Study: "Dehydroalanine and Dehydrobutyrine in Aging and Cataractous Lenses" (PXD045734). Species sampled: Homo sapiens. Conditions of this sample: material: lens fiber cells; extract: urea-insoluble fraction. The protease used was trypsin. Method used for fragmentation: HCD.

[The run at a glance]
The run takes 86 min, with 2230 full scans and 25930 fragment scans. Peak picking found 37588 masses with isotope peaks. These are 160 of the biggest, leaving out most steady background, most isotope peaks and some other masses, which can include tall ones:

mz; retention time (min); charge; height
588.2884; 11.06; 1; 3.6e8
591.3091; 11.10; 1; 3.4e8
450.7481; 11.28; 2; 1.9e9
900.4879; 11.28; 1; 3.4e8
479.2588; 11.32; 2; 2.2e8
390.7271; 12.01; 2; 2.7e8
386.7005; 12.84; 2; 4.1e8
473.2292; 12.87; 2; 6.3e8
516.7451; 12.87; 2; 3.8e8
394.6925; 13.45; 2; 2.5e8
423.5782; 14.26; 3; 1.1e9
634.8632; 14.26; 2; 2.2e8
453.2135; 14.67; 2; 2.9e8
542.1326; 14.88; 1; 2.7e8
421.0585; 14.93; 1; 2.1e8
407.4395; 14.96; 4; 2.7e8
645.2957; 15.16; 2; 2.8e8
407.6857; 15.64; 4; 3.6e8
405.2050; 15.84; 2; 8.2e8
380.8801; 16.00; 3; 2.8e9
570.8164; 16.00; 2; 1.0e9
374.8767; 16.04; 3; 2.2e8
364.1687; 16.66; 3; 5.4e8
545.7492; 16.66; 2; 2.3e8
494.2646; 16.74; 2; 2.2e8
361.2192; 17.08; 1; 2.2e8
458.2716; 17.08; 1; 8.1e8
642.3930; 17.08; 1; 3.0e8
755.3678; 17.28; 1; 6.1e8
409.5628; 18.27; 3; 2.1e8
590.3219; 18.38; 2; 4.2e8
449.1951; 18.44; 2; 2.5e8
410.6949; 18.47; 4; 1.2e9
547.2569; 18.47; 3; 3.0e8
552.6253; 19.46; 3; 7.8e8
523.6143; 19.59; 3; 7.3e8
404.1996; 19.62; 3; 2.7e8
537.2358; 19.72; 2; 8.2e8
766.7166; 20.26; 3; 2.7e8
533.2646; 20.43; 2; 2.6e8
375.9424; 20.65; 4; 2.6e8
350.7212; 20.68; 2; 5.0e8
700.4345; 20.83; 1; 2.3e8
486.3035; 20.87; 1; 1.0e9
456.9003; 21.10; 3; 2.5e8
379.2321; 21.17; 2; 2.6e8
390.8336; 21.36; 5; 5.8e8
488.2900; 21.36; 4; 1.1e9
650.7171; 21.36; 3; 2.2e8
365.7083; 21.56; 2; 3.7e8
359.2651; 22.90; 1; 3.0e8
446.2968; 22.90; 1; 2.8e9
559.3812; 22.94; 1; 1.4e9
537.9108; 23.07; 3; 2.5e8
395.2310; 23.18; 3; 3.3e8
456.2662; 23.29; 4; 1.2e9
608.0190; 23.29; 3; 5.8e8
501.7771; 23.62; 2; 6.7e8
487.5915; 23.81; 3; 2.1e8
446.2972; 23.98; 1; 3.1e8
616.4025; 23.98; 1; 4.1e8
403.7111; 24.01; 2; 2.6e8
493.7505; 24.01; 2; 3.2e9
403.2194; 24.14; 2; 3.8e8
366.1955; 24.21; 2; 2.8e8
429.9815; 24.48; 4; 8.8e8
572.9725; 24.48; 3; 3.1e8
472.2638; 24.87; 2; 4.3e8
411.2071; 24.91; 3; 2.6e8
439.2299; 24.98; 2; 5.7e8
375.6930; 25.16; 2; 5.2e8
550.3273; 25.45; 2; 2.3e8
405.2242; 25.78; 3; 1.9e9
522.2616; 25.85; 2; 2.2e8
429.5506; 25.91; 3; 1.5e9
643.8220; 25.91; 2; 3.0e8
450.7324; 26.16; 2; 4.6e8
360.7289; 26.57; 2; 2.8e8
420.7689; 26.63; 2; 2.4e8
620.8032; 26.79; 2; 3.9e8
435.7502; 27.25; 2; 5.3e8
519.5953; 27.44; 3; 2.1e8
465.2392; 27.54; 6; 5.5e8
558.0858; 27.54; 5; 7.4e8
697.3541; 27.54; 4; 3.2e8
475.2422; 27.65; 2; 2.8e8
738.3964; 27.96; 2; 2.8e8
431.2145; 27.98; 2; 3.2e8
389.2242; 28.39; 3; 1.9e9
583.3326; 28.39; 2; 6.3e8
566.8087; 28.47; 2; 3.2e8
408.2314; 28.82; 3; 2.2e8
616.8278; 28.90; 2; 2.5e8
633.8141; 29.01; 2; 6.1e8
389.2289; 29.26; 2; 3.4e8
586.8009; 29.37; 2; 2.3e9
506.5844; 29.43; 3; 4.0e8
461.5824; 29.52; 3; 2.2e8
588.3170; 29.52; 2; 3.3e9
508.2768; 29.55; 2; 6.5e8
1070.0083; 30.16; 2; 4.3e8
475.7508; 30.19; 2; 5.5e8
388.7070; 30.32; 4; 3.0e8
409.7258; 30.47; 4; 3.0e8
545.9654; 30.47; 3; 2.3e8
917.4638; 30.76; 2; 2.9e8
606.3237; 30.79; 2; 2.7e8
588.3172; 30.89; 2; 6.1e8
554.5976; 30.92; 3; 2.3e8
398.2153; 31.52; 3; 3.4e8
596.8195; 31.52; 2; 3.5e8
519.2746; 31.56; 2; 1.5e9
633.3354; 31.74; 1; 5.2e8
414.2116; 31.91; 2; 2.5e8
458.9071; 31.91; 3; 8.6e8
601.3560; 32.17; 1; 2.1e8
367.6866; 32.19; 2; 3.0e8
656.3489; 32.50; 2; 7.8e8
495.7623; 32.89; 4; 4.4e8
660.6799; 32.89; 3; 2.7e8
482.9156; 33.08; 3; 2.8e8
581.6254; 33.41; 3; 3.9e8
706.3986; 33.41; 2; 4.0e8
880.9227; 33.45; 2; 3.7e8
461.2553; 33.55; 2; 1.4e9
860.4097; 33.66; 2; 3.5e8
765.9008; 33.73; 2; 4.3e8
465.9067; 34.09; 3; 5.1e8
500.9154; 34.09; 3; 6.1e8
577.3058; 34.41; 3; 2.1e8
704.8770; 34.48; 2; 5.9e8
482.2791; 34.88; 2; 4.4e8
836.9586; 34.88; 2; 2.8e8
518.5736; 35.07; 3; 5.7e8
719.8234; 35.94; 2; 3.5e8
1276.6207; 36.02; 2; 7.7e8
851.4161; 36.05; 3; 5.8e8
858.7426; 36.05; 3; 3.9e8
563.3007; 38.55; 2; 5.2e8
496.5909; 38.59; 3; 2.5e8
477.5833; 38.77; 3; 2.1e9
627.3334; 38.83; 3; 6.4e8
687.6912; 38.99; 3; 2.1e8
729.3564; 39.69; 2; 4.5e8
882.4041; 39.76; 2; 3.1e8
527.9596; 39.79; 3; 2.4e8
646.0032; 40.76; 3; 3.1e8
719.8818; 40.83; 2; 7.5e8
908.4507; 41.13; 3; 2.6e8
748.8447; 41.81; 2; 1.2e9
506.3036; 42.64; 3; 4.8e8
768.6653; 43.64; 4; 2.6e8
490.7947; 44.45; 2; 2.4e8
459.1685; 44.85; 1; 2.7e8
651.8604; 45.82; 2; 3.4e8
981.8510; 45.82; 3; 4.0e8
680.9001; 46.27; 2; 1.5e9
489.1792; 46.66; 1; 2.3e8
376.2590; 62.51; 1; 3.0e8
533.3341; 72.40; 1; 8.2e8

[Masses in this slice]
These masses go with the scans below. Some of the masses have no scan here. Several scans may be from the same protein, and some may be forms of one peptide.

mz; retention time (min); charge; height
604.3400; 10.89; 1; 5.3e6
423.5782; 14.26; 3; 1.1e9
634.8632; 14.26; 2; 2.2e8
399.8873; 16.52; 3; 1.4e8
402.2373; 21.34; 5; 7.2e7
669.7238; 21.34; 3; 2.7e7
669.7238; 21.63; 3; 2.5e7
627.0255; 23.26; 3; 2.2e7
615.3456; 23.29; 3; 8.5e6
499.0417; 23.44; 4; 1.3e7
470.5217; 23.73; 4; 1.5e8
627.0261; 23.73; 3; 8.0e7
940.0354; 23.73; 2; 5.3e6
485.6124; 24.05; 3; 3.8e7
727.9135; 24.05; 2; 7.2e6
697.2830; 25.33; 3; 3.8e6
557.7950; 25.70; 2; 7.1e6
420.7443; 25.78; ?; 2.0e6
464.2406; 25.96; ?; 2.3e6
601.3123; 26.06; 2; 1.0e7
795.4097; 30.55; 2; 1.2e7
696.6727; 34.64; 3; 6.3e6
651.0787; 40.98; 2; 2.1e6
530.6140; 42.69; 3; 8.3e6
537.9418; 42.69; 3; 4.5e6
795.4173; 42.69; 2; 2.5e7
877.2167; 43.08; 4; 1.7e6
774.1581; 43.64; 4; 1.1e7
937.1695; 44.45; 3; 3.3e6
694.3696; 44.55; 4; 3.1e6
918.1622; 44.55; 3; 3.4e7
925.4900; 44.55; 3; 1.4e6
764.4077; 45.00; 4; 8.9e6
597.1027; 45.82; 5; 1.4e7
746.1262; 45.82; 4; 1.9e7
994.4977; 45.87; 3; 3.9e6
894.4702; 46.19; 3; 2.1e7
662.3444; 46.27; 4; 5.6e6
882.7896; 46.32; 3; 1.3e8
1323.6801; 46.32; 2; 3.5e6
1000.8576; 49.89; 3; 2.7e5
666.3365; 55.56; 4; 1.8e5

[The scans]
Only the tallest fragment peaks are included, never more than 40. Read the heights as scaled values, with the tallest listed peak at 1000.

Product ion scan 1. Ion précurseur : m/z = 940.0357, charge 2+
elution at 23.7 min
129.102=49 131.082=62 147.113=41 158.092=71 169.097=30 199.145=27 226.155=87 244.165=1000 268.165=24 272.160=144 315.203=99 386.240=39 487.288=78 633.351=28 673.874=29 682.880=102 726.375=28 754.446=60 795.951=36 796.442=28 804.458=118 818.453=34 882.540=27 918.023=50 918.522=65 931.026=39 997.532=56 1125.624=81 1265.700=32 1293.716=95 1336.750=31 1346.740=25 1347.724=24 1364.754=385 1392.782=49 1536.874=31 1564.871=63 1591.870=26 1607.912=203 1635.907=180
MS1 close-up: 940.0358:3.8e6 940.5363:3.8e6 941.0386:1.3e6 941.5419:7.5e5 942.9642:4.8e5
ID: (cam)-TIPITREEKPAVTAAPK (70%)
Source protein: Alpha-crystallin B chain (CRYAB, P02511), if the peptide is right
Fragment annotation: 129.102 y1-H2O; 131.082 a1; 147.113 y1; 169.097 internal-PA; 226.155 y2-H2O; 244.165 y2; 268.165 internal-PAV; 272.160 b2; 315.203 y3; 386.240 y4; 487.288 y5; 726.375 internal-PITREE; 754.446 y8; 795.951 y15-NH3++; 804.458 y15++; 818.453 b15++; 882.540 y9; 931.026 parent-H2O++; 997.532 b8; 1125.624 b9; 1293.716 b11; 1392.782 b12; 1536.874 a14; 1564.871 b14; 1607.912 y15; 1635.907 b15

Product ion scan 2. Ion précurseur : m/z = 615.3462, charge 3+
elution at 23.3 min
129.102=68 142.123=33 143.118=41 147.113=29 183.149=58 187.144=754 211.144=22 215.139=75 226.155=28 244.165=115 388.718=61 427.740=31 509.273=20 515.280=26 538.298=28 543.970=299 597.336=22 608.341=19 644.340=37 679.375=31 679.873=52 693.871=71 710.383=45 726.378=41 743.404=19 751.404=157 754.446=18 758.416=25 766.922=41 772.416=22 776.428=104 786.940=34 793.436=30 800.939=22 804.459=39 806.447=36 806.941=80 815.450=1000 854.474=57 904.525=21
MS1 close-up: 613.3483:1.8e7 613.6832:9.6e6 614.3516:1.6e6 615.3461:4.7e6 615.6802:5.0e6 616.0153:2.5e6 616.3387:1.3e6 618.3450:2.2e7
ID: unknown

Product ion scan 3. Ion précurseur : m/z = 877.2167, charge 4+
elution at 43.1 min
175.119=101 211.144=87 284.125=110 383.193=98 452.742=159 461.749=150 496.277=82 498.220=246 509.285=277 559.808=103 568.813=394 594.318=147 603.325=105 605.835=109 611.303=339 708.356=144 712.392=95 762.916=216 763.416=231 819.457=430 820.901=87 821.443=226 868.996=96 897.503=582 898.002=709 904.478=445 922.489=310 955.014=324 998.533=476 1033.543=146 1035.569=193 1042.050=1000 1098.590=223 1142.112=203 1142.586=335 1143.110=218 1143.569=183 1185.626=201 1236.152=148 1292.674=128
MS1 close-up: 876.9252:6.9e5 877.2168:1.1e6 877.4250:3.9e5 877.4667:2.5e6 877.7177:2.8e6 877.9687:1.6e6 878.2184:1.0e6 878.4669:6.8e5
ID: IPADVDPLTITSSLSSDGVLTVNGPRKQVSGPER (75%); PIADVDPLTITSSLSSDGVLTVNGPRKQVSGPER (25%)
Source protein: Alpha-crystallin B chain (CRYAB, P02511), if the peptide is right
Fragment annotation (first sequence): 175.119 y1; 211.144 b2; 284.125 internal-PAD; 383.193 internal-PADV; 496.277 b5; 498.220 internal-PADVD; 568.813 y10-NH3++; 605.835 y11++; 611.303 b6; 708.356 b7; 712.392 y13++; 762.916 y14++; 763.416 y14++ 13C; 819.457 y15++; 821.443 b8; 868.996 y16++; 897.503 y17++; 898.002 y17++ 13C; 904.478 b9-H2O; 922.489 b9; 955.014 y18++; 998.533 y19++; 1033.543 y20-NH3++; 1035.569 b10; 1042.050 y20++; 1098.590 y21++; 1142.112 y22++; 1185.626 y23++; 1236.152 y24++

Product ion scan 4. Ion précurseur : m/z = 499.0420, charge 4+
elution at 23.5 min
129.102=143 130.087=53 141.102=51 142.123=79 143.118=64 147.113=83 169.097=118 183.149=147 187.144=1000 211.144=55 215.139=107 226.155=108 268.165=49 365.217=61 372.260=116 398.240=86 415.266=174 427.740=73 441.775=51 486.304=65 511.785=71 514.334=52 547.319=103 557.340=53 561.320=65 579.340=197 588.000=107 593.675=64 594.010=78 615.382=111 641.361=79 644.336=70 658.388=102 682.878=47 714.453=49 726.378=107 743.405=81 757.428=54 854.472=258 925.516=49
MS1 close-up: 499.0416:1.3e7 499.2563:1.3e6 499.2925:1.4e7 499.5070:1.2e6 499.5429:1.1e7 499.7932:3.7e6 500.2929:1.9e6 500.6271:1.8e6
ID: no peptide assigned

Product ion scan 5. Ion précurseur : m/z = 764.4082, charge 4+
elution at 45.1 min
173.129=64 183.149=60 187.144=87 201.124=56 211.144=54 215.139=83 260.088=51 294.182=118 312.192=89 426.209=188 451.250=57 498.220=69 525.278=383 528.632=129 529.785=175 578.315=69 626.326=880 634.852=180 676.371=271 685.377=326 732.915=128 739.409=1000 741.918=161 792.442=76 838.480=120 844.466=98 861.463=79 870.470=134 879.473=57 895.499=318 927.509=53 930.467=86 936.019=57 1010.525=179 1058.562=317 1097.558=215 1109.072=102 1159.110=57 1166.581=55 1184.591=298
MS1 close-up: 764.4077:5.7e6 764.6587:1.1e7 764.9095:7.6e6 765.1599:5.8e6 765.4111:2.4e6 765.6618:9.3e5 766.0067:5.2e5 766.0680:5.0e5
ID: KYRIPADVDPLTITSSLSSDGVLTVN(-nh3)GPR (70%)
Source protein: Alpha-crystallin B chain (CRYAB, P02511), if the peptide is right
Fragment annotation: 173.129 internal-SL-CO; 183.149 internal-IP-CO; 187.144 internal-LT-CO; 201.124 internal-SL; 211.144 internal-IP; 215.139 internal-LT; 260.088 internal-SDG; 294.182 internal-PLT-H2O; 312.192 internal-PLT; 426.209 y4; 498.220 internal-PADVD; 525.278 y5; 528.632 b14+++; 529.785 b9++; 578.315 b10++; 626.326 y6; 634.852 b11++; 676.371 b12-H2O++; 685.377 b12++; 732.915 b13-H2O++; 739.409 y7; 741.918 b13++; 792.442 b14++; 838.480 y8; 844.466 b7; 870.470 b16-H2O++; 879.473 b16++; 895.499 y9; 927.509 b17-NH3++; 936.019 b17++; 1010.525 y10; 1058.562 b9; 1097.558 y11; 1109.072 b21++; 1166.581 y12-H2O; 1184.591 y12

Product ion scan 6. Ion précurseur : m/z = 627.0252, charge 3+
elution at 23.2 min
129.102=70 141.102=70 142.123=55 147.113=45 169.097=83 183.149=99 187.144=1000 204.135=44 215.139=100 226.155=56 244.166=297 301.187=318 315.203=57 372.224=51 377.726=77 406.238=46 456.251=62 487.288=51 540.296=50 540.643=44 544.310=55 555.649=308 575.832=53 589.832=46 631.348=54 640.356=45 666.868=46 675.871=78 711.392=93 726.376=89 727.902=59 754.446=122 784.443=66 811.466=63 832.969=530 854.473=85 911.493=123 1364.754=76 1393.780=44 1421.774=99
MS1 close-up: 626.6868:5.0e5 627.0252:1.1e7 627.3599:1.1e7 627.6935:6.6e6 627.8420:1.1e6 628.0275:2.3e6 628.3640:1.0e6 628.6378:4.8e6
ID: TIPITREEK(cam)PAVTAAPK (40%); TIPITREE(cam)KPAVTAAPK (30%)
Source protein: Alpha-crystallin B chain (CRYAB, P02511), if the peptide is right
Fragment annotation (first sequence): 129.102 y1-H2O; 141.102 internal-PA-CO; 147.113 y1; 169.097 internal-PA; 187.144 a2; 215.139 b2; 226.155 y2-H2O; 244.166 y2; 315.203 y3; 377.726 y8++; 406.238 b7++; 487.288 y5; 555.649 y15+++; 726.376 internal-PITREE; 727.902 y13++; 754.446 y8; 784.443 y14++; 811.466 b7; 832.969 y15++

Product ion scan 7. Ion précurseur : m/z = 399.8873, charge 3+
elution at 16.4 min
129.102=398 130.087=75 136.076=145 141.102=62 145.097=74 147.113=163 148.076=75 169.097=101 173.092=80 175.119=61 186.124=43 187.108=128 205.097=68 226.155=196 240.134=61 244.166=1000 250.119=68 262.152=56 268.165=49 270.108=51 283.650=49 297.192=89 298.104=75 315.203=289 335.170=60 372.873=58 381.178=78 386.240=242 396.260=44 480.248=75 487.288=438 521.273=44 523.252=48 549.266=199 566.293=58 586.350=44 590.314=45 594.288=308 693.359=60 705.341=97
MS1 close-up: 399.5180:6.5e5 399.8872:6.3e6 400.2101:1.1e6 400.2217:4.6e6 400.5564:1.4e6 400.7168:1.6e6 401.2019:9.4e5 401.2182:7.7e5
ID: (cam)-EEKPAVTAAPK (50%); EE(cam)KPAVTAAPK (10%); E(cam)EKPAVTAAPK (10%)
Source protein: Alpha-crystallin B chain (CRYAB, P02511), if the peptide is right
Fragment annotation (first sequence): 129.102 y1-H2O; 130.087 y1-NH3; 141.102 internal-PA-CO; 145.097 internal-TA-CO; 147.113 y1; 169.097 internal-PA; 173.092 internal-TA; 226.155 y2-H2O; 240.134 internal-AAP; 244.166 y2; 268.165 internal-PAV; 297.192 y3-H2O; 298.104 b2-H2O; 315.203 y3; 386.240 y4; 396.260 internal-KPAV; 487.288 y5; 523.252 b4-H2O; 594.288 b5-H2O; 693.359 b6-H2O

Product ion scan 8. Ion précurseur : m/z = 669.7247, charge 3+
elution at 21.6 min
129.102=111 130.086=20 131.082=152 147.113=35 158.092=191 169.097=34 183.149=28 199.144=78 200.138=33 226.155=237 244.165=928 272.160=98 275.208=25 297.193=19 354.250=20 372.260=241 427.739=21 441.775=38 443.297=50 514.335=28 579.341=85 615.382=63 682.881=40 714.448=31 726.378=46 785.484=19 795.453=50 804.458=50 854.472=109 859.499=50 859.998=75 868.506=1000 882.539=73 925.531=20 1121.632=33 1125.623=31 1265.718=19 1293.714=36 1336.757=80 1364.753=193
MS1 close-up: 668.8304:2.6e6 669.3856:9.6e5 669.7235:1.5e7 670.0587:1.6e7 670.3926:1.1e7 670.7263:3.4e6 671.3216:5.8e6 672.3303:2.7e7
ID: (cam)-TIPITREEKPAVTAAPKK (70%)
Source protein: Alpha-crystallin B chain (CRYAB, P02511), if the peptide is right
Fragment annotation: 129.102 y1-H2O; 130.086 y1-NH3; 131.082 a1; 147.113 y1; 169.097 internal-PA; 226.155 internal-KP; 244.165 a2; 272.160 b2; 275.208 y2; 297.193 internal-KPA; 354.250 y3-H2O; 372.260 y3; 441.775 y9++; 443.297 y4; 514.335 y5; 579.341 y16+++; 615.382 y6; 714.448 y7; 726.378 internal-PITREE; 785.484 y8; 859.499 y16-H2O++; 859.998 y16-NH3++; 882.539 y9; 1125.623 b9; 1265.718 a11; 1293.714 b11

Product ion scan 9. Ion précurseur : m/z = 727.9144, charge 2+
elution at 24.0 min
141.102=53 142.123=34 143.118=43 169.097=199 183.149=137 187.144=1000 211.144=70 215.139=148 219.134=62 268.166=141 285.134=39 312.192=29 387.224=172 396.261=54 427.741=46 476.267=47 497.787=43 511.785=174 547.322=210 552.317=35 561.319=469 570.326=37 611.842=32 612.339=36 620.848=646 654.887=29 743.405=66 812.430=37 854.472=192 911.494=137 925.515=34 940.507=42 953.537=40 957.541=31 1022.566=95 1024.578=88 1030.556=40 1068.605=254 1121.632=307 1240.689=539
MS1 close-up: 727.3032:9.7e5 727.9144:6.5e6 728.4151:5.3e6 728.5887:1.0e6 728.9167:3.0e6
ID: TIPITREEKPAVT (99%)
Source protein: Alpha-crystallin B chain (CRYAB, P02511)
Fragment annotation: 141.102 internal-PA-CO; 169.097 internal-PA; 183.149 internal-IP-CO; 187.144 a2; 211.144 internal-IP; 215.139 b2; 219.134 y2; 268.166 internal-PAV; 312.192 b3; 387.224 y4; 396.261 internal-KPAV; 611.842 y11-H2O++; 612.339 y11-NH3++; 620.848 y11++; 911.494 y8-H2O; 940.507 b8; 1030.556 y9; 1068.605 b9; 1240.689 y11

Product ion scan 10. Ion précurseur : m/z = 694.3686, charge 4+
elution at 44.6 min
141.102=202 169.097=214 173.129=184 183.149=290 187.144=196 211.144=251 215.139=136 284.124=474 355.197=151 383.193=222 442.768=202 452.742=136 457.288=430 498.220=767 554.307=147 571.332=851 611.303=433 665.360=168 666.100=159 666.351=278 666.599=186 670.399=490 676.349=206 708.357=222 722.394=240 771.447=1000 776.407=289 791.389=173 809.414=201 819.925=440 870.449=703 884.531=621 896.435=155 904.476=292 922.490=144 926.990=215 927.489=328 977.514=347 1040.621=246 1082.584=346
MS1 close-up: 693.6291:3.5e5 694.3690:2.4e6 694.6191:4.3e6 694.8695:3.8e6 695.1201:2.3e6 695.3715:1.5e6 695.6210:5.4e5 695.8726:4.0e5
ID: IPADVDPLTITSSLSSDGVLTVNGPRK + a sodium ion in place of a proton (+21.982 Da) (site open) (90%)
Source protein: Alpha-crystallin B chain (CRYAB, P02511)
Fragment annotation: 141.102 internal-PA-CO; 169.097 internal-PA; 183.149 a2; 187.144 internal-LT-CO; 211.144 b2; 215.139 internal-LT; 284.124 internal-PAD; 383.193 internal-PADV; 442.768 y8++; 457.288 y4; 498.220 internal-PADVD; 554.307 y5-NH3; 571.332 y5; 611.303 b6; 666.100 y26++++; 666.351 y26++++ 13C; 666.599 y26++++ 13C2; 670.399 y6; 676.349 y13++; 708.357 b7; 771.447 y7; 776.407 y15++; 819.925 y16++; 870.449 y17++; 884.531 y8; 904.476 b9-H2O; 922.490 b9; 926.990 y18++; 927.489 y18++ 13C; 977.514 y19++; 1040.621 y10; 1082.584 y21++

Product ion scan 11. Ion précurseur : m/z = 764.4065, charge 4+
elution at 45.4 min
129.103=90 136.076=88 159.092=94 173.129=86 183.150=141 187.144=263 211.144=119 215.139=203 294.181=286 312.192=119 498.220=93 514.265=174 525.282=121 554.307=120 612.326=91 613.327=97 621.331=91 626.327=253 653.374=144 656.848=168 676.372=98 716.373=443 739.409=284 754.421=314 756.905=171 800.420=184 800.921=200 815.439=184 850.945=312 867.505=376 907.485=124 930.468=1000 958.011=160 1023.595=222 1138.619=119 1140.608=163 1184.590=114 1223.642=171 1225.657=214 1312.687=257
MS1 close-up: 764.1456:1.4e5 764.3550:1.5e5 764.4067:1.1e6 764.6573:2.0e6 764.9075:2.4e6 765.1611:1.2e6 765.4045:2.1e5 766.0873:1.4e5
ID: YRIPADVDPLTITSSLSSDGVLTVN(-nh3)GPRK (70%)
Source protein: Alpha-crystallin B chain (CRYAB, P02511), if the peptide is right
Fragment annotation: 129.103 y1-H2O; 136.076 immonium Y; 183.150 internal-IP-CO; 187.144 internal-LT-CO; 211.144 internal-IP; 215.139 internal-LT; 294.181 internal-PLT-H2O; 312.192 internal-PLT; 498.220 internal-PADVD; 514.265 b9++; 554.307 y5; 612.326 b11-H2O++; 613.327 y12++; 621.331 b11++; 653.374 y6; 656.848 y13++; 716.373 b6; 754.421 y7; 756.905 y15++; 800.420 y16++; 800.921 y16++ 13C; 815.439 b7; 850.945 y17++; 867.505 y8; 907.485 y18++; 930.468 b8; 958.011 y19++; 1023.595 y10; 1138.619 y11; 1140.608 b10; 1223.642 b11-H2O; 1225.657 y12; 1312.687 y13

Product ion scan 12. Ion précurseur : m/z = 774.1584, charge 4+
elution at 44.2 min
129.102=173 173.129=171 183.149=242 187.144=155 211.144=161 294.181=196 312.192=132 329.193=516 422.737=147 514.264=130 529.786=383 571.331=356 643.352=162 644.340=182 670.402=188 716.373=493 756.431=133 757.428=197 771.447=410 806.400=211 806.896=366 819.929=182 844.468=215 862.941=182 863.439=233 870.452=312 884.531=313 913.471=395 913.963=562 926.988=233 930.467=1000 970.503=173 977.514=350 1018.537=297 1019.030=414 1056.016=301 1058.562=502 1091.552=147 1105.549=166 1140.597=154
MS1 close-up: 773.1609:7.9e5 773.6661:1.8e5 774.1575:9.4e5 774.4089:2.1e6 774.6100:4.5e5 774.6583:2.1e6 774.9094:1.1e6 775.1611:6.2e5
ID: YRIPADVDPLTITSSLSSDGVLTVNGPRK with a sodium ion in place of a proton (+21.982 Da); the site is not settled (40%)
Source protein: Alpha-crystallin B chain (CRYAB, P02511), if the peptide is right
Fragment annotation: 129.102 y1-H2O; 183.149 internal-IP-CO; 211.144 internal-IP; 294.181 internal-PLT-H2O; 312.192 internal-PLT; 514.264 b9++; 571.331 y5; 670.402 y6; 716.373 b6; 771.447 y7; 819.929 y16++; 870.452 y17++; 884.531 y8; 926.988 y18++; 930.467 b8; 977.514 y19++; 1056.016 b20++; 1105.549 b21++; 1140.597 b10

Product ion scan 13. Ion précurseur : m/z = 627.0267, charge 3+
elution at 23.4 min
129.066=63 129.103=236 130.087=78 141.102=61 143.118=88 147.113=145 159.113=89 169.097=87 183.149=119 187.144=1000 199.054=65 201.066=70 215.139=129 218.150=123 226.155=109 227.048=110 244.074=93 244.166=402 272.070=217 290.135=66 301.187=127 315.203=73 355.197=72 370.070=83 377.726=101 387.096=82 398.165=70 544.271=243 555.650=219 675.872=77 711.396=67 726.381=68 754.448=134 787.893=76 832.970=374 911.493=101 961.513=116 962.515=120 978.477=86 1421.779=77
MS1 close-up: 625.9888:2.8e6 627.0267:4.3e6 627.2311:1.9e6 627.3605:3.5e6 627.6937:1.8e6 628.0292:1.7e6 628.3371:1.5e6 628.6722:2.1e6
ID: TIPITREEK(cam)PAVTAAPK (15%); TIPITREE(cam)KPAVTAAPK (10%); TIPITRE(cam)EKPAVTAAPK (10%)
Source protein: Alpha-crystallin B chain (CRYAB, P02511), if the peptide is right
Fragment annotation (first sequence): 129.103 y1-H2O; 130.087 y1-NH3; 141.102 internal-PA-CO; 147.113 y1; 169.097 internal-PA; 187.144 a2; 215.139 b2; 226.155 y2-H2O; 244.166 y2; 315.203 y3; 377.726 y8++; 555.650 y15+++; 726.381 internal-PITREE; 754.448 y8; 832.970 y15++

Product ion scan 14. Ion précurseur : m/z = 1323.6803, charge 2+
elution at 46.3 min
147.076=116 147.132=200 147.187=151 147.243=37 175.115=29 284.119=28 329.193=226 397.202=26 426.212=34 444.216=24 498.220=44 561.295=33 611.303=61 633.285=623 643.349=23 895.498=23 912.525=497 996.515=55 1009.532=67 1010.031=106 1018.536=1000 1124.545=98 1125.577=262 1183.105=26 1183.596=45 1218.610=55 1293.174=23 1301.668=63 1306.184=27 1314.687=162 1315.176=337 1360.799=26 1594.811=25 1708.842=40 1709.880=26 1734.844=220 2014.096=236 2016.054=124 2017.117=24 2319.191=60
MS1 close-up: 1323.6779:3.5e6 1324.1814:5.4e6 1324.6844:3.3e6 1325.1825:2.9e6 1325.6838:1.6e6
ID: IPADVDPLTITSSLSSDGVLTVNGPR with a sodium ion in place of a proton (+21.982 Da); the site is not settled (40%)
Source protein: Alpha-crystallin B chain (CRYAB, P02511), if the peptide is right
Fragment annotation: 329.193 y3; 397.202 b4; 426.212 y4-NH3; 633.285 b6; 643.349 y6; 895.498 y9-NH3; 912.525 y9; 1009.532 y10-H2O; 1125.577 y22++; 1183.105 y23++; 1183.596 y12-H2O; 1218.610 y24++; 1314.687 y13; 1315.176 parent-NH3++; 1734.844 b17; 2014.096 y20

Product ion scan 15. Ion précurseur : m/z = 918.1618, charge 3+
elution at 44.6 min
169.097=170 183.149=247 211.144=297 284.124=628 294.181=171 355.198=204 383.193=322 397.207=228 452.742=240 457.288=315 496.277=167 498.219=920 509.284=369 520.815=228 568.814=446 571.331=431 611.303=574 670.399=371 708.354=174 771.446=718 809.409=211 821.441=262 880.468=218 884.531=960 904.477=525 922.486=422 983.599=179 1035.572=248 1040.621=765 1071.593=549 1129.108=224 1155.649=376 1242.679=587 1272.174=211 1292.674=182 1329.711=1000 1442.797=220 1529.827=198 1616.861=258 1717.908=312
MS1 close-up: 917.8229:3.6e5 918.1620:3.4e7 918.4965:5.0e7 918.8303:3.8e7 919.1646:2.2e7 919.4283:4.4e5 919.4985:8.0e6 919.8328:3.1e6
Against scan 10, this peptide measures about 21.98 Da lighter. The peaks in common include scan 10's b7, b9, y4, y5, y6, y7, y8 and y10. Moved by the same mass, divided by the ion's charge: scan 10's y21++ to 1071.593.
ID: IPADVDPLTITSSLSSDGVLTVNGPRK (90%); PIADVDPLTITSSLSSDGVLTVNGPRK (5%)
Source protein: Alpha-crystallin B chain (CRYAB, P02511)
Fragment annotation (first sequence): 169.097 internal-PA; 183.149 a2; 211.144 b2; 284.124 internal-PAD; 383.193 internal-PADV; 397.207 b4; 457.288 y4; 496.277 b5; 498.219 internal-PADVD; 520.815 y10++; 571.331 y5; 611.303 b6; 670.399 y6; 708.354 b7; 771.446 y7; 821.441 b8; 880.468 y26+++; 884.531 y8; 904.477 b9-H2O; 922.486 b9; 983.599 y9; 1035.572 b10; 1040.621 y10; 1071.593 y21++; 1129.108 y22++; 1155.649 y11; 1242.679 y12; 1292.674 b13-H2O; 1329.711 y13; 1442.797 y14; 1529.827 y15; 1616.861 y16; 1717.908 y17

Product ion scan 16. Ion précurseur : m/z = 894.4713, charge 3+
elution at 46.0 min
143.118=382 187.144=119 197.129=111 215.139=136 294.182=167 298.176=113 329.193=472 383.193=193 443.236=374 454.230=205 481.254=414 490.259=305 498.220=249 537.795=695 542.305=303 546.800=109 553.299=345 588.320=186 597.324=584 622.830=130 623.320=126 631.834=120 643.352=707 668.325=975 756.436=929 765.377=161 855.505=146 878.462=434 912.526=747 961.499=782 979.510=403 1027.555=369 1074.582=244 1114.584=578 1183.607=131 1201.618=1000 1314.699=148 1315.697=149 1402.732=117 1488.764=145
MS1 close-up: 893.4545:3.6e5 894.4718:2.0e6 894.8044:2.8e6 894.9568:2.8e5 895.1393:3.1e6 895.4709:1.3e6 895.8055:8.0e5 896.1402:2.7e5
ID: (cam)-IPADVDPLTITSSLSSDGVLTVNGPR (60%); IPAD(cam)VDPLTITSSLSSDGVLTVNGPR (5%)
Source protein: Alpha-crystallin B chain (CRYAB, P02511), if the peptide is right
Fragment annotation (first sequence): 143.118 a1; 187.144 internal-LT-CO; 197.129 internal-LT-H2O; 215.139 internal-LT; 329.193 y3; 383.193 internal-PADV; 443.236 y4; 454.230 b4; 498.220 internal-PADVD; 542.305 y5; 553.299 b5; 643.352 y6; 668.325 b6; 756.436 y7; 765.377 b7; 855.505 y8; 878.462 b8; 912.526 y9; 961.499 b9-H2O; 979.510 b9; 1027.555 y10; 1074.582 b10-H2O; 1114.584 y11; 1183.607 y12-H2O; 1201.618 y12; 1314.699 y13; 1315.697 y13 13C; 1488.764 y15

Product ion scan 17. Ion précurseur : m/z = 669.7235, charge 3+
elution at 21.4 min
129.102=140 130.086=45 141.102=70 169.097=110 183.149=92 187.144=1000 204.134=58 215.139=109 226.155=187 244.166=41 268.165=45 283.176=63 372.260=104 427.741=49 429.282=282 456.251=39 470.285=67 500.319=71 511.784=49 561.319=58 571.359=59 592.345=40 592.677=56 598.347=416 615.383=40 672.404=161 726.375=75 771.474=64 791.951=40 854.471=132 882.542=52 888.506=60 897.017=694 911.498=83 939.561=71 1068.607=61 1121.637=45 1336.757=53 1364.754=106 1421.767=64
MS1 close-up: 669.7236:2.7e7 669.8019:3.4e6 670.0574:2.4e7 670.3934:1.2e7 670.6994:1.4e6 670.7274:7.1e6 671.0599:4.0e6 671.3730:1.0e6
ID: unassigned

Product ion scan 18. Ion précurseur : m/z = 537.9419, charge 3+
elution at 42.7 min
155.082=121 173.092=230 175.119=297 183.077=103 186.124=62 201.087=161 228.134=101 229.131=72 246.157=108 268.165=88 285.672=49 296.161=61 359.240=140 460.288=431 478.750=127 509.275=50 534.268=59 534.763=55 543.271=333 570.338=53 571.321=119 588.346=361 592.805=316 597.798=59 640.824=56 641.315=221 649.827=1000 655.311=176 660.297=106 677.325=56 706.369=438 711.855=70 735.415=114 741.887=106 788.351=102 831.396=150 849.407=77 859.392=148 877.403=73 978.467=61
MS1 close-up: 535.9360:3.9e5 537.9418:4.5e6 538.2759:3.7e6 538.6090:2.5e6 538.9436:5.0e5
ID: EAINVEQAFQTIAR plus a sodium ion in place of a proton (+21.982 Da), site not determined (90%)
Source protein: Ras-related protein Rab-7a (RAB7A, P51149)
Fragment annotation: 173.092 a2; 175.119 y1; 183.077 b2-H2O; 201.087 b2; 228.134 internal-IN; 229.131 y2-NH3; 246.157 y2; 285.672 y5-H2O++; 296.161 b3-H2O; 359.240 y3; 460.288 y4; 509.275 b5-H2O; 534.268 y9-H2O++; 534.763 y9-NH3++; 543.271 y9++; 570.338 y5-H2O; 571.321 y5-NH3; 588.346 y5; 592.805 y10++; 640.824 y11-H2O++; 641.315 y11-NH3++; 649.827 y11++; 660.297 b6-H2O; 706.369 y12++; 735.415 y6; 741.887 y13++; 788.351 b7-H2O; 849.407 a8; 859.392 b8-H2O; 877.403 b8

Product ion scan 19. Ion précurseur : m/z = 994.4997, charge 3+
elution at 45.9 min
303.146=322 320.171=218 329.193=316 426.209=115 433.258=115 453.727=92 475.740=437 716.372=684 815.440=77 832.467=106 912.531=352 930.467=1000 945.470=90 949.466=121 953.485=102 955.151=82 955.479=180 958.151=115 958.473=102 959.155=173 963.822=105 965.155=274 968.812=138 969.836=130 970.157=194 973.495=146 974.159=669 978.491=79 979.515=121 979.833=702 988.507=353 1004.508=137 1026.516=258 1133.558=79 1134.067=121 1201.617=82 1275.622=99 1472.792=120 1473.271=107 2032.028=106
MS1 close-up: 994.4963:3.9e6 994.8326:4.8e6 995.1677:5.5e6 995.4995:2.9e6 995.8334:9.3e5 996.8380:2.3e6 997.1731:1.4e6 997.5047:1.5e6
ID: unknown

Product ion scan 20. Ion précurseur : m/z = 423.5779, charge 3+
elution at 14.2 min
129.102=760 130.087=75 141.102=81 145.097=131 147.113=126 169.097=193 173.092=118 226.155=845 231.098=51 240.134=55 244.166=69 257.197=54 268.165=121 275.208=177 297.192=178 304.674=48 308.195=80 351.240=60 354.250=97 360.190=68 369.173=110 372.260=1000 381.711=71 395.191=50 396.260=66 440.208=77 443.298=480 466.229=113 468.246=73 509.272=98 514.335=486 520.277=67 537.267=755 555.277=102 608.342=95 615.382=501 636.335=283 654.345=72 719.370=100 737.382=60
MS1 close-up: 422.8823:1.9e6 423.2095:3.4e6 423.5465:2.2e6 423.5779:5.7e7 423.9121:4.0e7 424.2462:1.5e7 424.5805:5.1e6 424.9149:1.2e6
ID: EEKPAVTAAPKK (99%)
Source protein: Alpha-crystallin B chain (CRYAB, P02511)
Fragment annotation: 129.102 y1-H2O; 130.087 y1-NH3; 141.102 internal-PA-CO; 145.097 internal-TA-CO; 147.113 y1; 169.097 internal-PA; 173.092 internal-TA; 226.155 internal-KP; 231.098 a2; 240.134 internal-AAP; 257.197 y2-H2O; 268.165 internal-PAV; 275.208 y2; 297.192 internal-KPA; 308.195 y6++; 354.250 y3-H2O; 369.173 b3-H2O; 372.260 y3; 396.260 internal-KPAV; 443.298 y4; 466.229 b4-H2O; 514.335 y5; 537.267 b5-H2O; 555.277 b5; 615.382 y6; 636.335 b6-H2O; 654.345 b6; 737.382 b7-H2O

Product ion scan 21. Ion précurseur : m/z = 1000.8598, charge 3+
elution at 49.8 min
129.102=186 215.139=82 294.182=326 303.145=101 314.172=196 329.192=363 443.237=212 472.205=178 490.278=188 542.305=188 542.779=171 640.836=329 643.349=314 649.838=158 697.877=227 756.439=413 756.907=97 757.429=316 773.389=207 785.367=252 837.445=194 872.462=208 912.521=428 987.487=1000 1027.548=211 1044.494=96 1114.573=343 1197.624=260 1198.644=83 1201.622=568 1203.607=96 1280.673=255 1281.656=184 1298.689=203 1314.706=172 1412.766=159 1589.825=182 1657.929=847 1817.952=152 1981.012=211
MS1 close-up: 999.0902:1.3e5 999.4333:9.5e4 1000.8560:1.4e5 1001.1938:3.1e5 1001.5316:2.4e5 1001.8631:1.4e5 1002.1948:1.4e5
ID: (cam)-YRIPADVDPLTITSSLSSDGVLTVNGPR (60%)
Source protein: Alpha-crystallin B chain (CRYAB, P02511), if the peptide is right
Fragment annotation: 215.139 internal-LT; 329.192 y3; 443.237 y4; 490.278 b3; 542.305 y5; 542.779 b9++; 640.836 b11-H2O++; 643.349 y6; 649.838 b11++; 697.877 b12-NH3++; 756.439 y7; 756.907 b13++; 773.389 b6; 872.462 b7; 912.521 y9; 987.487 b8; 1027.548 y10; 1114.573 y11; 1197.624 b10; 1201.622 y12; 1280.673 b11-H2O; 1281.656 b11-NH3; 1298.689 b11; 1314.706 y13; 1589.825 y16

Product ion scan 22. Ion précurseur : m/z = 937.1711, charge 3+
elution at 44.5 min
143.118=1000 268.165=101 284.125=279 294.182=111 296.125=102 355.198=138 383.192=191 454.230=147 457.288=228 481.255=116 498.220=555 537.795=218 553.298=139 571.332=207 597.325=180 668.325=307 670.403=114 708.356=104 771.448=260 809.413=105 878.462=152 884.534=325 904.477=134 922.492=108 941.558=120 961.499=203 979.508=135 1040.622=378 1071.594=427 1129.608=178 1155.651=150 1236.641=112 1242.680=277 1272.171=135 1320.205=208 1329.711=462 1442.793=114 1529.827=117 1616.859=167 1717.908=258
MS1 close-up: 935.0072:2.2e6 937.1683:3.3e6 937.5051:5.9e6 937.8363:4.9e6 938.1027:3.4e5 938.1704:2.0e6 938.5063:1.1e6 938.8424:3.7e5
Against scan 15, this peptide measures about 57.03 Da heavier. Shared peaks include that scan's y11, y12, y13, y14, y15, y16, y17 and y21++. Shifted by that mass: that scan's b2 to 268.165, b4 to 454.230, b5 to 553.298, b6 to 668.325, b8 to 878.462.
ID: (cam)-IPADVDPLTITSSLSSDGVLTVNGPRK (90%)
Source protein: Alpha-crystallin B chain (CRYAB, P02511)
Fragment annotation: 143.118 a1; 268.165 b2; 284.125 internal-PAD; 383.192 internal-PADV; 454.230 b4; 457.288 y4; 498.220 internal-PADVD; 553.298 b5; 571.332 y5; 668.325 b6; 670.403 y6; 771.448 y7; 878.462 b8; 884.534 y8; 961.499 b9-H2O; 979.508 b9; 1040.622 y10; 1071.594 y21++; 1155.651 y11; 1242.680 y12; 1320.205 y26++; 1329.711 y13; 1442.793 y14; 1529.827 y15; 1616.859 y16; 1717.908 y17

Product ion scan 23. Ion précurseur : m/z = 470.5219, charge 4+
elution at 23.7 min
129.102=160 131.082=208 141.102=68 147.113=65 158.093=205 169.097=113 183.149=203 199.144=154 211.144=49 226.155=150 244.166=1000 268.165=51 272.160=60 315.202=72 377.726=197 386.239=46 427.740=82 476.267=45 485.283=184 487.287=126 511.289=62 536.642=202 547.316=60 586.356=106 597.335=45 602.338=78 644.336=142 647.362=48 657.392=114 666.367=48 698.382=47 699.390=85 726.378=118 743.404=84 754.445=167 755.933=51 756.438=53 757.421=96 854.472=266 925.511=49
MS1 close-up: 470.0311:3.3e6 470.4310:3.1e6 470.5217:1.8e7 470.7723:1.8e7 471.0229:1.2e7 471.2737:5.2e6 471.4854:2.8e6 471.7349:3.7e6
ID: (cam)-TIPITREEKPAVTAAPK (70%)
Source protein: Alpha-crystallin B chain (CRYAB, P02511), if the peptide is right
Fragment annotation: 129.102 y1-H2O; 131.082 a1; 141.102 internal-PA-CO; 147.113 y1; 169.097 internal-PA; 183.149 internal-IP-CO; 211.144 internal-IP; 226.155 y2-H2O; 244.166 y2; 268.165 internal-PAV; 272.160 b2; 315.202 y3; 377.726 y8++; 386.239 y4; 487.287 y5; 511.289 internal-PAVTAA; 536.642 y15+++; 586.356 y6; 597.335 internal-PITRE; 647.362 b11++; 657.392 y7; 699.390 y13++; 726.378 internal-PITREE; 754.445 y8; 755.933 y14++; 756.438 y14++ 13C

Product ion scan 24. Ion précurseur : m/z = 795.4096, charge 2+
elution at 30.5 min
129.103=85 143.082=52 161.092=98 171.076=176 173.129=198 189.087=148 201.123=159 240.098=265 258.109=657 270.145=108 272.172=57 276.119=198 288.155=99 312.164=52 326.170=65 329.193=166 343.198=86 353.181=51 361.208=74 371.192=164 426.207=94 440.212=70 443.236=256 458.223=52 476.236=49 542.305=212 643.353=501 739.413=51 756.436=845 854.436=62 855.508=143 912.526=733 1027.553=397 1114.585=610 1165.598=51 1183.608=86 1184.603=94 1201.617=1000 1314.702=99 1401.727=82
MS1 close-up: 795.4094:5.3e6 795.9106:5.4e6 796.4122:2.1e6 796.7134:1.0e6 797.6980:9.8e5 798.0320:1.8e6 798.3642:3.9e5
ID: TSSLSSDGVLTVNGPR (99%)
Source protein: Alpha-crystallin B chain (CRYAB, P02511)
Fragment annotation: 161.092 a2; 171.076 b2-H2O; 173.129 internal-SL-CO; 189.087 b2; 201.123 internal-SL; 258.109 b3-H2O; 270.145 internal-SSL-H2O; 272.172 y2; 276.119 b3; 288.155 internal-SSL; 312.164 y3-NH3; 329.193 y3; 371.192 b4-H2O; 426.207 y4-NH3; 443.236 y4; 458.223 b5-H2O; 476.236 b5; 542.305 y5; 643.353 y6; 739.413 y7-NH3; 756.436 y7; 855.508 y8; 912.526 y9; 1027.553 y10; 1114.585 y11; 1183.608 y12-H2O; 1184.603 y12-H2O 13C; 1201.617 y12; 1314.702 y13; 1401.727 y14

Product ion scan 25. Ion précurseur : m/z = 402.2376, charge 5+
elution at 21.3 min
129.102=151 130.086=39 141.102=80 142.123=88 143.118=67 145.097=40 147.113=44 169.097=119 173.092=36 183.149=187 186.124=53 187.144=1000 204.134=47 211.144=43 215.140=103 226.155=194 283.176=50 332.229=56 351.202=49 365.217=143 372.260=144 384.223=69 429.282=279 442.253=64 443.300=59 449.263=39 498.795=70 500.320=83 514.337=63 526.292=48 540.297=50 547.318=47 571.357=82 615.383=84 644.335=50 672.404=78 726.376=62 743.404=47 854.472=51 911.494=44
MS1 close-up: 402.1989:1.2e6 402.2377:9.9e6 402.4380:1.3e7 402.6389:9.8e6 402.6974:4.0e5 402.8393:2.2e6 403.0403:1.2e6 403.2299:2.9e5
ID: TIPITREEKPAVTAAPK(cam)K (25%); (cam)-TIPITREEKPAVTAAPKK (5%)
Source protein: Alpha-crystallin B chain (CRYAB, P02511), if the peptide is right
Fragment annotation (first sequence): 129.102 y1-H2O; 130.086 y1-NH3; 141.102 internal-PA-CO; 145.097 internal-TA-CO; 147.113 y1; 169.097 internal-PA; 173.092 internal-TA; 183.149 internal-IP-CO; 187.144 a2; 211.144 internal-IP; 215.140 b2; 226.155 internal-KP; 283.176 internal-PK(cam); 332.229 y2; 429.282 y3; 500.320 y4; 526.292 b9-NH3++; 571.357 y5; 672.404 y6; 726.376 internal-PITREE

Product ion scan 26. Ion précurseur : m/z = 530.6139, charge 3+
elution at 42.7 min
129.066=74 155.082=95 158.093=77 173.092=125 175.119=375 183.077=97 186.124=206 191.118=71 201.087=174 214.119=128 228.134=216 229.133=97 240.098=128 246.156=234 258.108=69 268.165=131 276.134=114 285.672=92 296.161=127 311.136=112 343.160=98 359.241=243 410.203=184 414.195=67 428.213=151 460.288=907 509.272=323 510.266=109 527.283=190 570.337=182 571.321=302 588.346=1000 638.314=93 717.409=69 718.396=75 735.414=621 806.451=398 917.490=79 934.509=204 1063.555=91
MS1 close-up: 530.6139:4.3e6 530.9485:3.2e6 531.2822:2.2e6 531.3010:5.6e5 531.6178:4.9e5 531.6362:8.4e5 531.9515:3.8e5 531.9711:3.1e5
Compared with scan 18, this peptide measures about 21.98 Da lighter. Recurring here: scan 18's b2, y1, y2, y3, y4, y5 and y6.
ID: EAINVEQAFQTIAR (99%)
Source protein: Ras-related protein Rab-7a (RAB7A, P51149)
Fragment annotation: 158.093 y1-NH3; 173.092 a2; 175.119 y1; 183.077 b2-H2O; 186.124 internal-NV-CO; 201.087 b2; 214.119 internal-NV; 228.134 internal-IN; 240.098 internal-EQ-H2O; 246.156 y2; 258.108 internal-EQ; 276.134 internal-FQ; 285.672 y5-H2O++; 296.161 b3-H2O; 343.160 internal-NVE; 359.241 y3; 410.203 b4-H2O; 428.213 b4; 460.288 y4; 509.272 b5-H2O; 527.283 b5; 570.337 y5-H2O; 571.321 y5-NH3; 588.346 y5; 638.314 b6-H2O; 717.409 y6-H2O; 718.396 y6-NH3; 735.414 y6; 806.451 y7; 917.490 y8-NH3; 934.509 y8; 1063.555 y9

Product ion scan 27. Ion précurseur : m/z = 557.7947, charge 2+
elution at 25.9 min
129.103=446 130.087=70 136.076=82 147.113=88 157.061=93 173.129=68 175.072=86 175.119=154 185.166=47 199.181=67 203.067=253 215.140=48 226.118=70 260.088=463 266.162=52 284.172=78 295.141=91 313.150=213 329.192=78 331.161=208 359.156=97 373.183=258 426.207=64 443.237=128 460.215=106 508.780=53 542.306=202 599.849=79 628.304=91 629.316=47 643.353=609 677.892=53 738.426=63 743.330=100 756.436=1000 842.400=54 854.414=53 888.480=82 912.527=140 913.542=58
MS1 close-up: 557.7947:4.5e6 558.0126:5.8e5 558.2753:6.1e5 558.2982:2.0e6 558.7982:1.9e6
Relative to scan 24, the neutral mass is about 475.23 Da lighter. Recurring here: that scan's y3, y4, y5, y6, y7 and y9.
ID: SDGVLTVNGPR (99%)
Source protein: Alpha-crystallin B chain (CRYAB, P02511)
Fragment annotation: 175.072 a2; 175.119 y1; 203.067 b2; 215.140 internal-LT; 260.088 b3; 329.192 y3; 331.161 a4; 359.156 b4; 426.207 y4-NH3; 443.237 y4; 542.306 y5; 643.353 y6; 738.426 y7-H2O; 756.436 y7; 912.527 y9

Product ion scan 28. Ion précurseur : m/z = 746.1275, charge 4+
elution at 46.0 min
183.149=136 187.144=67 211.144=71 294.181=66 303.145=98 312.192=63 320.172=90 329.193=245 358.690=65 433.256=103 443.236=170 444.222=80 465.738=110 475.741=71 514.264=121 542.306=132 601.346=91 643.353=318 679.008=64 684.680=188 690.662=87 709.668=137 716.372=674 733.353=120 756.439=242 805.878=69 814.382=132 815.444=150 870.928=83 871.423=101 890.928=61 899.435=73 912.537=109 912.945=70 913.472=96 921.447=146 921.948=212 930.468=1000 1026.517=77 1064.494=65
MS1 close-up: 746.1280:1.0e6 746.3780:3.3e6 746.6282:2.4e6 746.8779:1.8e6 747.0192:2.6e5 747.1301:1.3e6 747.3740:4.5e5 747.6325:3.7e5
Against scan 24, this peptide measures about 1391.68 Da heavier. Shared peaks include that scan's y3, y4, y5, y6 and y7.
ID: YRIPADVDPLTITSSLSSDGVLTVNGPR with a calcium ion in place of two protons (+37.947 Da) (unlocalised) (90%)
Source protein: Alpha-crystallin B chain (CRYAB, P02511)
Fragment annotation: 183.149 internal-IP-CO; 211.144 internal-IP; 294.181 internal-PLT-H2O; 303.145 b2-NH3; 312.192 internal-PLT; 320.172 b2; 329.193 y3; 358.690 b6++; 433.256 b3; 443.236 y4; 465.738 b8++; 514.264 b9++; 542.306 y5; 601.346 b5; 643.353 y6; 716.372 b6; 756.439 y7; 805.878 y16-NH3++; 814.382 y16++; 815.444 b7; 870.928 y17++; 871.423 y17++ 13C; 921.447 y18++; 921.948 y18++ 13C; 930.468 b8; 1026.517 y20++

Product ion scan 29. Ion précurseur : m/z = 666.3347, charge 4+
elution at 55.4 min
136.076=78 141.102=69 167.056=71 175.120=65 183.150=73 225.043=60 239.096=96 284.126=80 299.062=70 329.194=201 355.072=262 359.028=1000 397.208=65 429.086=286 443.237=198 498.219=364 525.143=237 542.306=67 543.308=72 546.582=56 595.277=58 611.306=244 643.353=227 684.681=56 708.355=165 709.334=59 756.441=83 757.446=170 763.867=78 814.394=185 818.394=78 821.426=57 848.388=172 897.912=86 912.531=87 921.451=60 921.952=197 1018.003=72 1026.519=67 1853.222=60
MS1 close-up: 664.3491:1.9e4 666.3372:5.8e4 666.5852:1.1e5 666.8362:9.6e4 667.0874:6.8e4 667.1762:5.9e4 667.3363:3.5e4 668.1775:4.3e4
Against scan 28, this peptide measures about 319.17 Da lighter. Shared peaks include that scan's y3, y4, y5, y6, y7, y16++, y18++ and y20++. Moved by the same mass: scan 28's b6 to 397.208 (b4 here), b8 to 611.306 (b6 here).
ID: IPADVDPLTITSSLSSDGVLTVNGPR and a calcium ion in place of two protons (+37.947 Da), position not fixed by the fragments (90%)
Source protein: Alpha-crystallin B chain (CRYAB, P02511)
Fragment annotation: 175.120 y1; 183.150 a2; 284.126 internal-PAD; 329.194 y3; 397.208 b4; 443.237 y4; 498.219 internal-PADVD; 542.306 y5; 595.277 internal-PADVDP; 611.306 b6; 643.353 y6; 708.355 b7; 756.441 y7; 763.867 y15++; 814.394 y16++; 912.531 y9; 921.451 y18++; 1018.003 y20-NH3++; 1026.519 y20++

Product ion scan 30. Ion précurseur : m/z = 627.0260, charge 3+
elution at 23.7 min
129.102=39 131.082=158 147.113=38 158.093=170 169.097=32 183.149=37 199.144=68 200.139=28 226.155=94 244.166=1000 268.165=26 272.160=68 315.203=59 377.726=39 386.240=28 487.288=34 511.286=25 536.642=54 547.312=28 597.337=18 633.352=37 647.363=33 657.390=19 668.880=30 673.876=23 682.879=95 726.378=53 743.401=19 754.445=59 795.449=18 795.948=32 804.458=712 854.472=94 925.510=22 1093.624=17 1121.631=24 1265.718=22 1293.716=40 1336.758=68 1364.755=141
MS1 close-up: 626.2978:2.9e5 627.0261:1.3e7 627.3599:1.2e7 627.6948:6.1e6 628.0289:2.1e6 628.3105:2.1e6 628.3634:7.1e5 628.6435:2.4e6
ID: (cam)-TIPITREEKPAVTAAPK (70%)
Source protein: Alpha-crystallin B chain (CRYAB, P02511), if the peptide is right
Fragment annotation: 129.102 y1-H2O; 131.082 a1; 147.113 y1; 169.097 internal-PA; 226.155 y2-H2O; 244.166 y2; 268.165 internal-PAV; 272.160 b2; 315.203 y3; 377.726 y8++; 386.240 y4; 487.288 y5; 511.286 internal-PAVTAA; 536.642 y15+++; 597.337 internal-PITRE; 647.363 b11++; 657.390 y7; 726.378 internal-PITREE; 754.445 y8; 795.449 y15-H2O++; 795.948 y15-NH3++; 804.458 y15++; 1265.718 a11; 1293.716 b11

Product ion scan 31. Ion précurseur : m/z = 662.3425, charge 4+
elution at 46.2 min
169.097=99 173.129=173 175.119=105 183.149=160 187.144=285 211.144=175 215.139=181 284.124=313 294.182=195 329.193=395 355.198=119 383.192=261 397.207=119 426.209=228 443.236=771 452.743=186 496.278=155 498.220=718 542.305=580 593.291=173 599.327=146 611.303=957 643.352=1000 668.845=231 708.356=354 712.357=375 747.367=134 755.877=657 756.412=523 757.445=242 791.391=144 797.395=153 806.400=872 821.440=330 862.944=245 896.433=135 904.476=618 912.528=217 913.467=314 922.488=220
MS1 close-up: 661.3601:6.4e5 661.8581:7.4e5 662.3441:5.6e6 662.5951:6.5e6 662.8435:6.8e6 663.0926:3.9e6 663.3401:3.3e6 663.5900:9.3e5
Compared with scan 10, the neutral mass is about 128.10 Da lighter. Recurring here: that scan's b2, b6, b7 and b9. Shifted by that mass: that scan's y4 to 329.193 (y3 here), y5 to 443.236 (y4 here), y6 to 542.305 (y5 here), y7 to 643.352 (y6 here), y10 to 912.528 (y9 here).
ID: IPADVDPLTITSSLSSDGVLTVNGPR with a sodium ion in place of a proton (+21.982 Da); the site is not settled (90%)
Source protein: Alpha-crystallin B chain (CRYAB, P02511)
Fragment annotation: 169.097 internal-PA; 175.119 y1; 183.149 a2; 187.144 internal-LT-CO; 211.144 b2; 215.139 internal-LT; 284.124 internal-PAD; 329.193 y3; 383.192 internal-PADV; 397.207 b4; 426.209 y4-NH3; 443.236 y4; 496.278 b5; 498.220 internal-PADVD; 542.305 y5; 593.291 b6-H2O; 611.303 b6; 643.352 y6; 668.845 y13++; 708.356 b7; 712.357 y14++; 747.367 y15-NH3++; 755.877 y15++; 797.395 y16-H2O++; 806.400 y16++; 821.440 b8; 862.944 y17++; 904.476 b9-H2O; 912.528 y9; 913.467 y18++; 922.488 b9

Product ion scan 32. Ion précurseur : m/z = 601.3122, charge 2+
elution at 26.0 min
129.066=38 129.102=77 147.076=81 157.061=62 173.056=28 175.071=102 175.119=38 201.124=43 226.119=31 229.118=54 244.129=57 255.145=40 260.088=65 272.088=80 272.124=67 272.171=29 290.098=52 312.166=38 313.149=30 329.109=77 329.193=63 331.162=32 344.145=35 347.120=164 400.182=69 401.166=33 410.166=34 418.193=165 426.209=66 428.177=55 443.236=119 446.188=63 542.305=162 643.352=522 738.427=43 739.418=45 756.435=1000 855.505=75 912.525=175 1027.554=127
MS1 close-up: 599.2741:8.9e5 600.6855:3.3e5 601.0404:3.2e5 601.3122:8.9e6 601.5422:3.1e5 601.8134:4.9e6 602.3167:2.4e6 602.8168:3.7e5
Relative to scan 27, this peptide measures about 87.03 Da heavier. Shared peaks include scan 27's y1, y3, y4, y5, y6, y7 and y9. Shifted by that mass: scan 27's b2 to 290.098 (b3 here), b3 to 347.120 (b4 here), b4 to 446.188 (b5 here).
ID: SSDGVLTVNGPR (99%)
Source protein: Alpha-crystallin B chain (CRYAB, P02511)
Fragment annotation: 147.076 a2; 157.061 b2-H2O; 173.056 internal-DG; 175.071 b2; 175.119 y1; 201.124 internal-TV; 255.145 y2-NH3; 260.088 internal-SDG; 272.088 b3-H2O; 272.124 internal-DGV; 272.171 y2; 290.098 b3; 312.166 y3-NH3; 329.109 b4-H2O; 329.193 y3; 347.120 b4; 418.193 a5; 426.209 y4-NH3; 428.177 b5-H2O; 443.236 y4; 446.188 b5; 542.305 y5; 643.352 y6; 738.427 y7-H2O; 756.435 y7; 855.505 y8; 912.525 y9; 1027.554 y10

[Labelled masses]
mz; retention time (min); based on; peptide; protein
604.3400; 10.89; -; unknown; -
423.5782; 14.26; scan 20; EEKPAVTAAPKK; CRYAB
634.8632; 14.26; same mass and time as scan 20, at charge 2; EEKPAVTAAPKK; CRYAB
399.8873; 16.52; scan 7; (cam)-EEKPAVTAAPK (only a guess); CRYAB, if the peptide is right
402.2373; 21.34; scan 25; TIPITREEKPAVTAAPK(cam)K (only a guess); CRYAB, if the peptide is right
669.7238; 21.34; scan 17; unknown; -
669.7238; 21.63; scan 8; (cam)-TIPITREEKPAVTAAPKK (uncertain); CRYAB, if the peptide is right
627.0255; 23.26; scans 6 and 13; TIPITREEK(cam)PAVTAAPK (only a guess); CRYAB, if the peptide is right
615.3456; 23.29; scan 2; unknown; -
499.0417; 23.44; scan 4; unknown; -
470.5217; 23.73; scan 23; (cam)-TIPITREEKPAVTAAPK (uncertain); CRYAB, if the peptide is right
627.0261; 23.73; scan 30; (cam)-TIPITREEKPAVTAAPK (uncertain); CRYAB, if the peptide is right
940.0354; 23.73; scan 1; (cam)-TIPITREEKPAVTAAPK (uncertain); CRYAB, if the peptide is right
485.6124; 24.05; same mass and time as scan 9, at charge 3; TIPITREEKPAVT; CRYAB
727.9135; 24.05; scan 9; TIPITREEKPAVT; CRYAB
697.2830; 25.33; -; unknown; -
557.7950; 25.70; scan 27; SDGVLTVNGPR; CRYAB
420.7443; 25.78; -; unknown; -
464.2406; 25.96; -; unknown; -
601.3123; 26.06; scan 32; SSDGVLTVNGPR; CRYAB
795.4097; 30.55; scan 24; TSSLSSDGVLTVNGPR; CRYAB
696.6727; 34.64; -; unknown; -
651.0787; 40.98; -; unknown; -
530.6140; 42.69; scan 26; EAINVEQAFQTIAR; RAB7A
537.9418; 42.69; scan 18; EAINVEQAFQTIAR + a sodium ion in place of a proton (+21.982 Da) (site open); RAB7A
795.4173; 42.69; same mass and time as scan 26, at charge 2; EAINVEQAFQTIAR; RAB7A
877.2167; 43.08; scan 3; IPADVDPLTITSSLSSDGVLTVNGPRKQVSGPER (uncertain); CRYAB, if the peptide is right
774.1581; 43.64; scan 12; YRIPADVDPLTITSSLSSDGVLTVNGPRK + a sodium ion in place of a proton (+21.982 Da) (site open) (only a guess); CRYAB, if the peptide is right
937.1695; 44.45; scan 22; (cam)-IPADVDPLTITSSLSSDGVLTVNGPRK; CRYAB
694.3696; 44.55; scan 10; IPADVDPLTITSSLSSDGVLTVNGPRK with a sodium ion in place of a proton (+21.982 Da); the site is not settled; CRYAB
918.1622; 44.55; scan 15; IPADVDPLTITSSLSSDGVLTVNGPRK; CRYAB
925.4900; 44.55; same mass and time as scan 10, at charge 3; IPADVDPLTITSSLSSDGVLTVNGPRK with a sodium ion in place of a proton (+21.982 Da); the site is not settled; CRYAB
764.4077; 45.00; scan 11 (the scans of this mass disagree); YRIPADVDPLTITSSLSSDGVLTVN(-nh3)GPRK (uncertain); CRYAB, if the peptide is right
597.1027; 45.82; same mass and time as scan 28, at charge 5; YRIPADVDPLTITSSLSSDGVLTVNGPR with a calcium ion in place of two protons (+37.947 Da); the site is not settled; CRYAB
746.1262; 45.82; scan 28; YRIPADVDPLTITSSLSSDGVLTVNGPR plus a calcium ion in place of two protons (+37.947 Da), site not determined; CRYAB
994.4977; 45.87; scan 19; unknown; -
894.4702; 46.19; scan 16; (cam)-IPADVDPLTITSSLSSDGVLTVNGPR (uncertain); CRYAB, if the peptide is right
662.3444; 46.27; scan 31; IPADVDPLTITSSLSSDGVLTVNGPR with a sodium ion in place of a proton (+21.982 Da); the site is not settled; CRYAB
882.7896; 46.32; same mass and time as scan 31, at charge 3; IPADVDPLTITSSLSSDGVLTVNGPR with a sodium ion in place of a proton (+21.982 Da); the site is not settled; CRYAB
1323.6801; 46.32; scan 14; IPADVDPLTITSSLSSDGVLTVNGPR + a sodium ion in place of a proton (+21.982 Da) (site open) (only a guess); CRYAB, if the peptide is right
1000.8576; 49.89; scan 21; (cam)-YRIPADVDPLTITSSLSSDGVLTVNGPR (uncertain); CRYAB, if the peptide is right
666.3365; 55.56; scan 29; IPADVDPLTITSSLSSDGVLTVNGPR, carrying a calcium ion in place of two protons (+37.947 Da) at an undetermined site; CRYAB

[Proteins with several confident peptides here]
- Scans 9, 10, 15, 20, 22, 24, 27, 28, 29, 31 and 32: 8 peptides of Alpha-crystallin B chain (CRYAB, P02511). These scans cover residues 122-150 and 158-175 of its 175 residues. Scans 1, 3, 5, 6, 7, 8, 11, 12, 13, 14, 16, 21, 23, 25 and 30 may belong here too.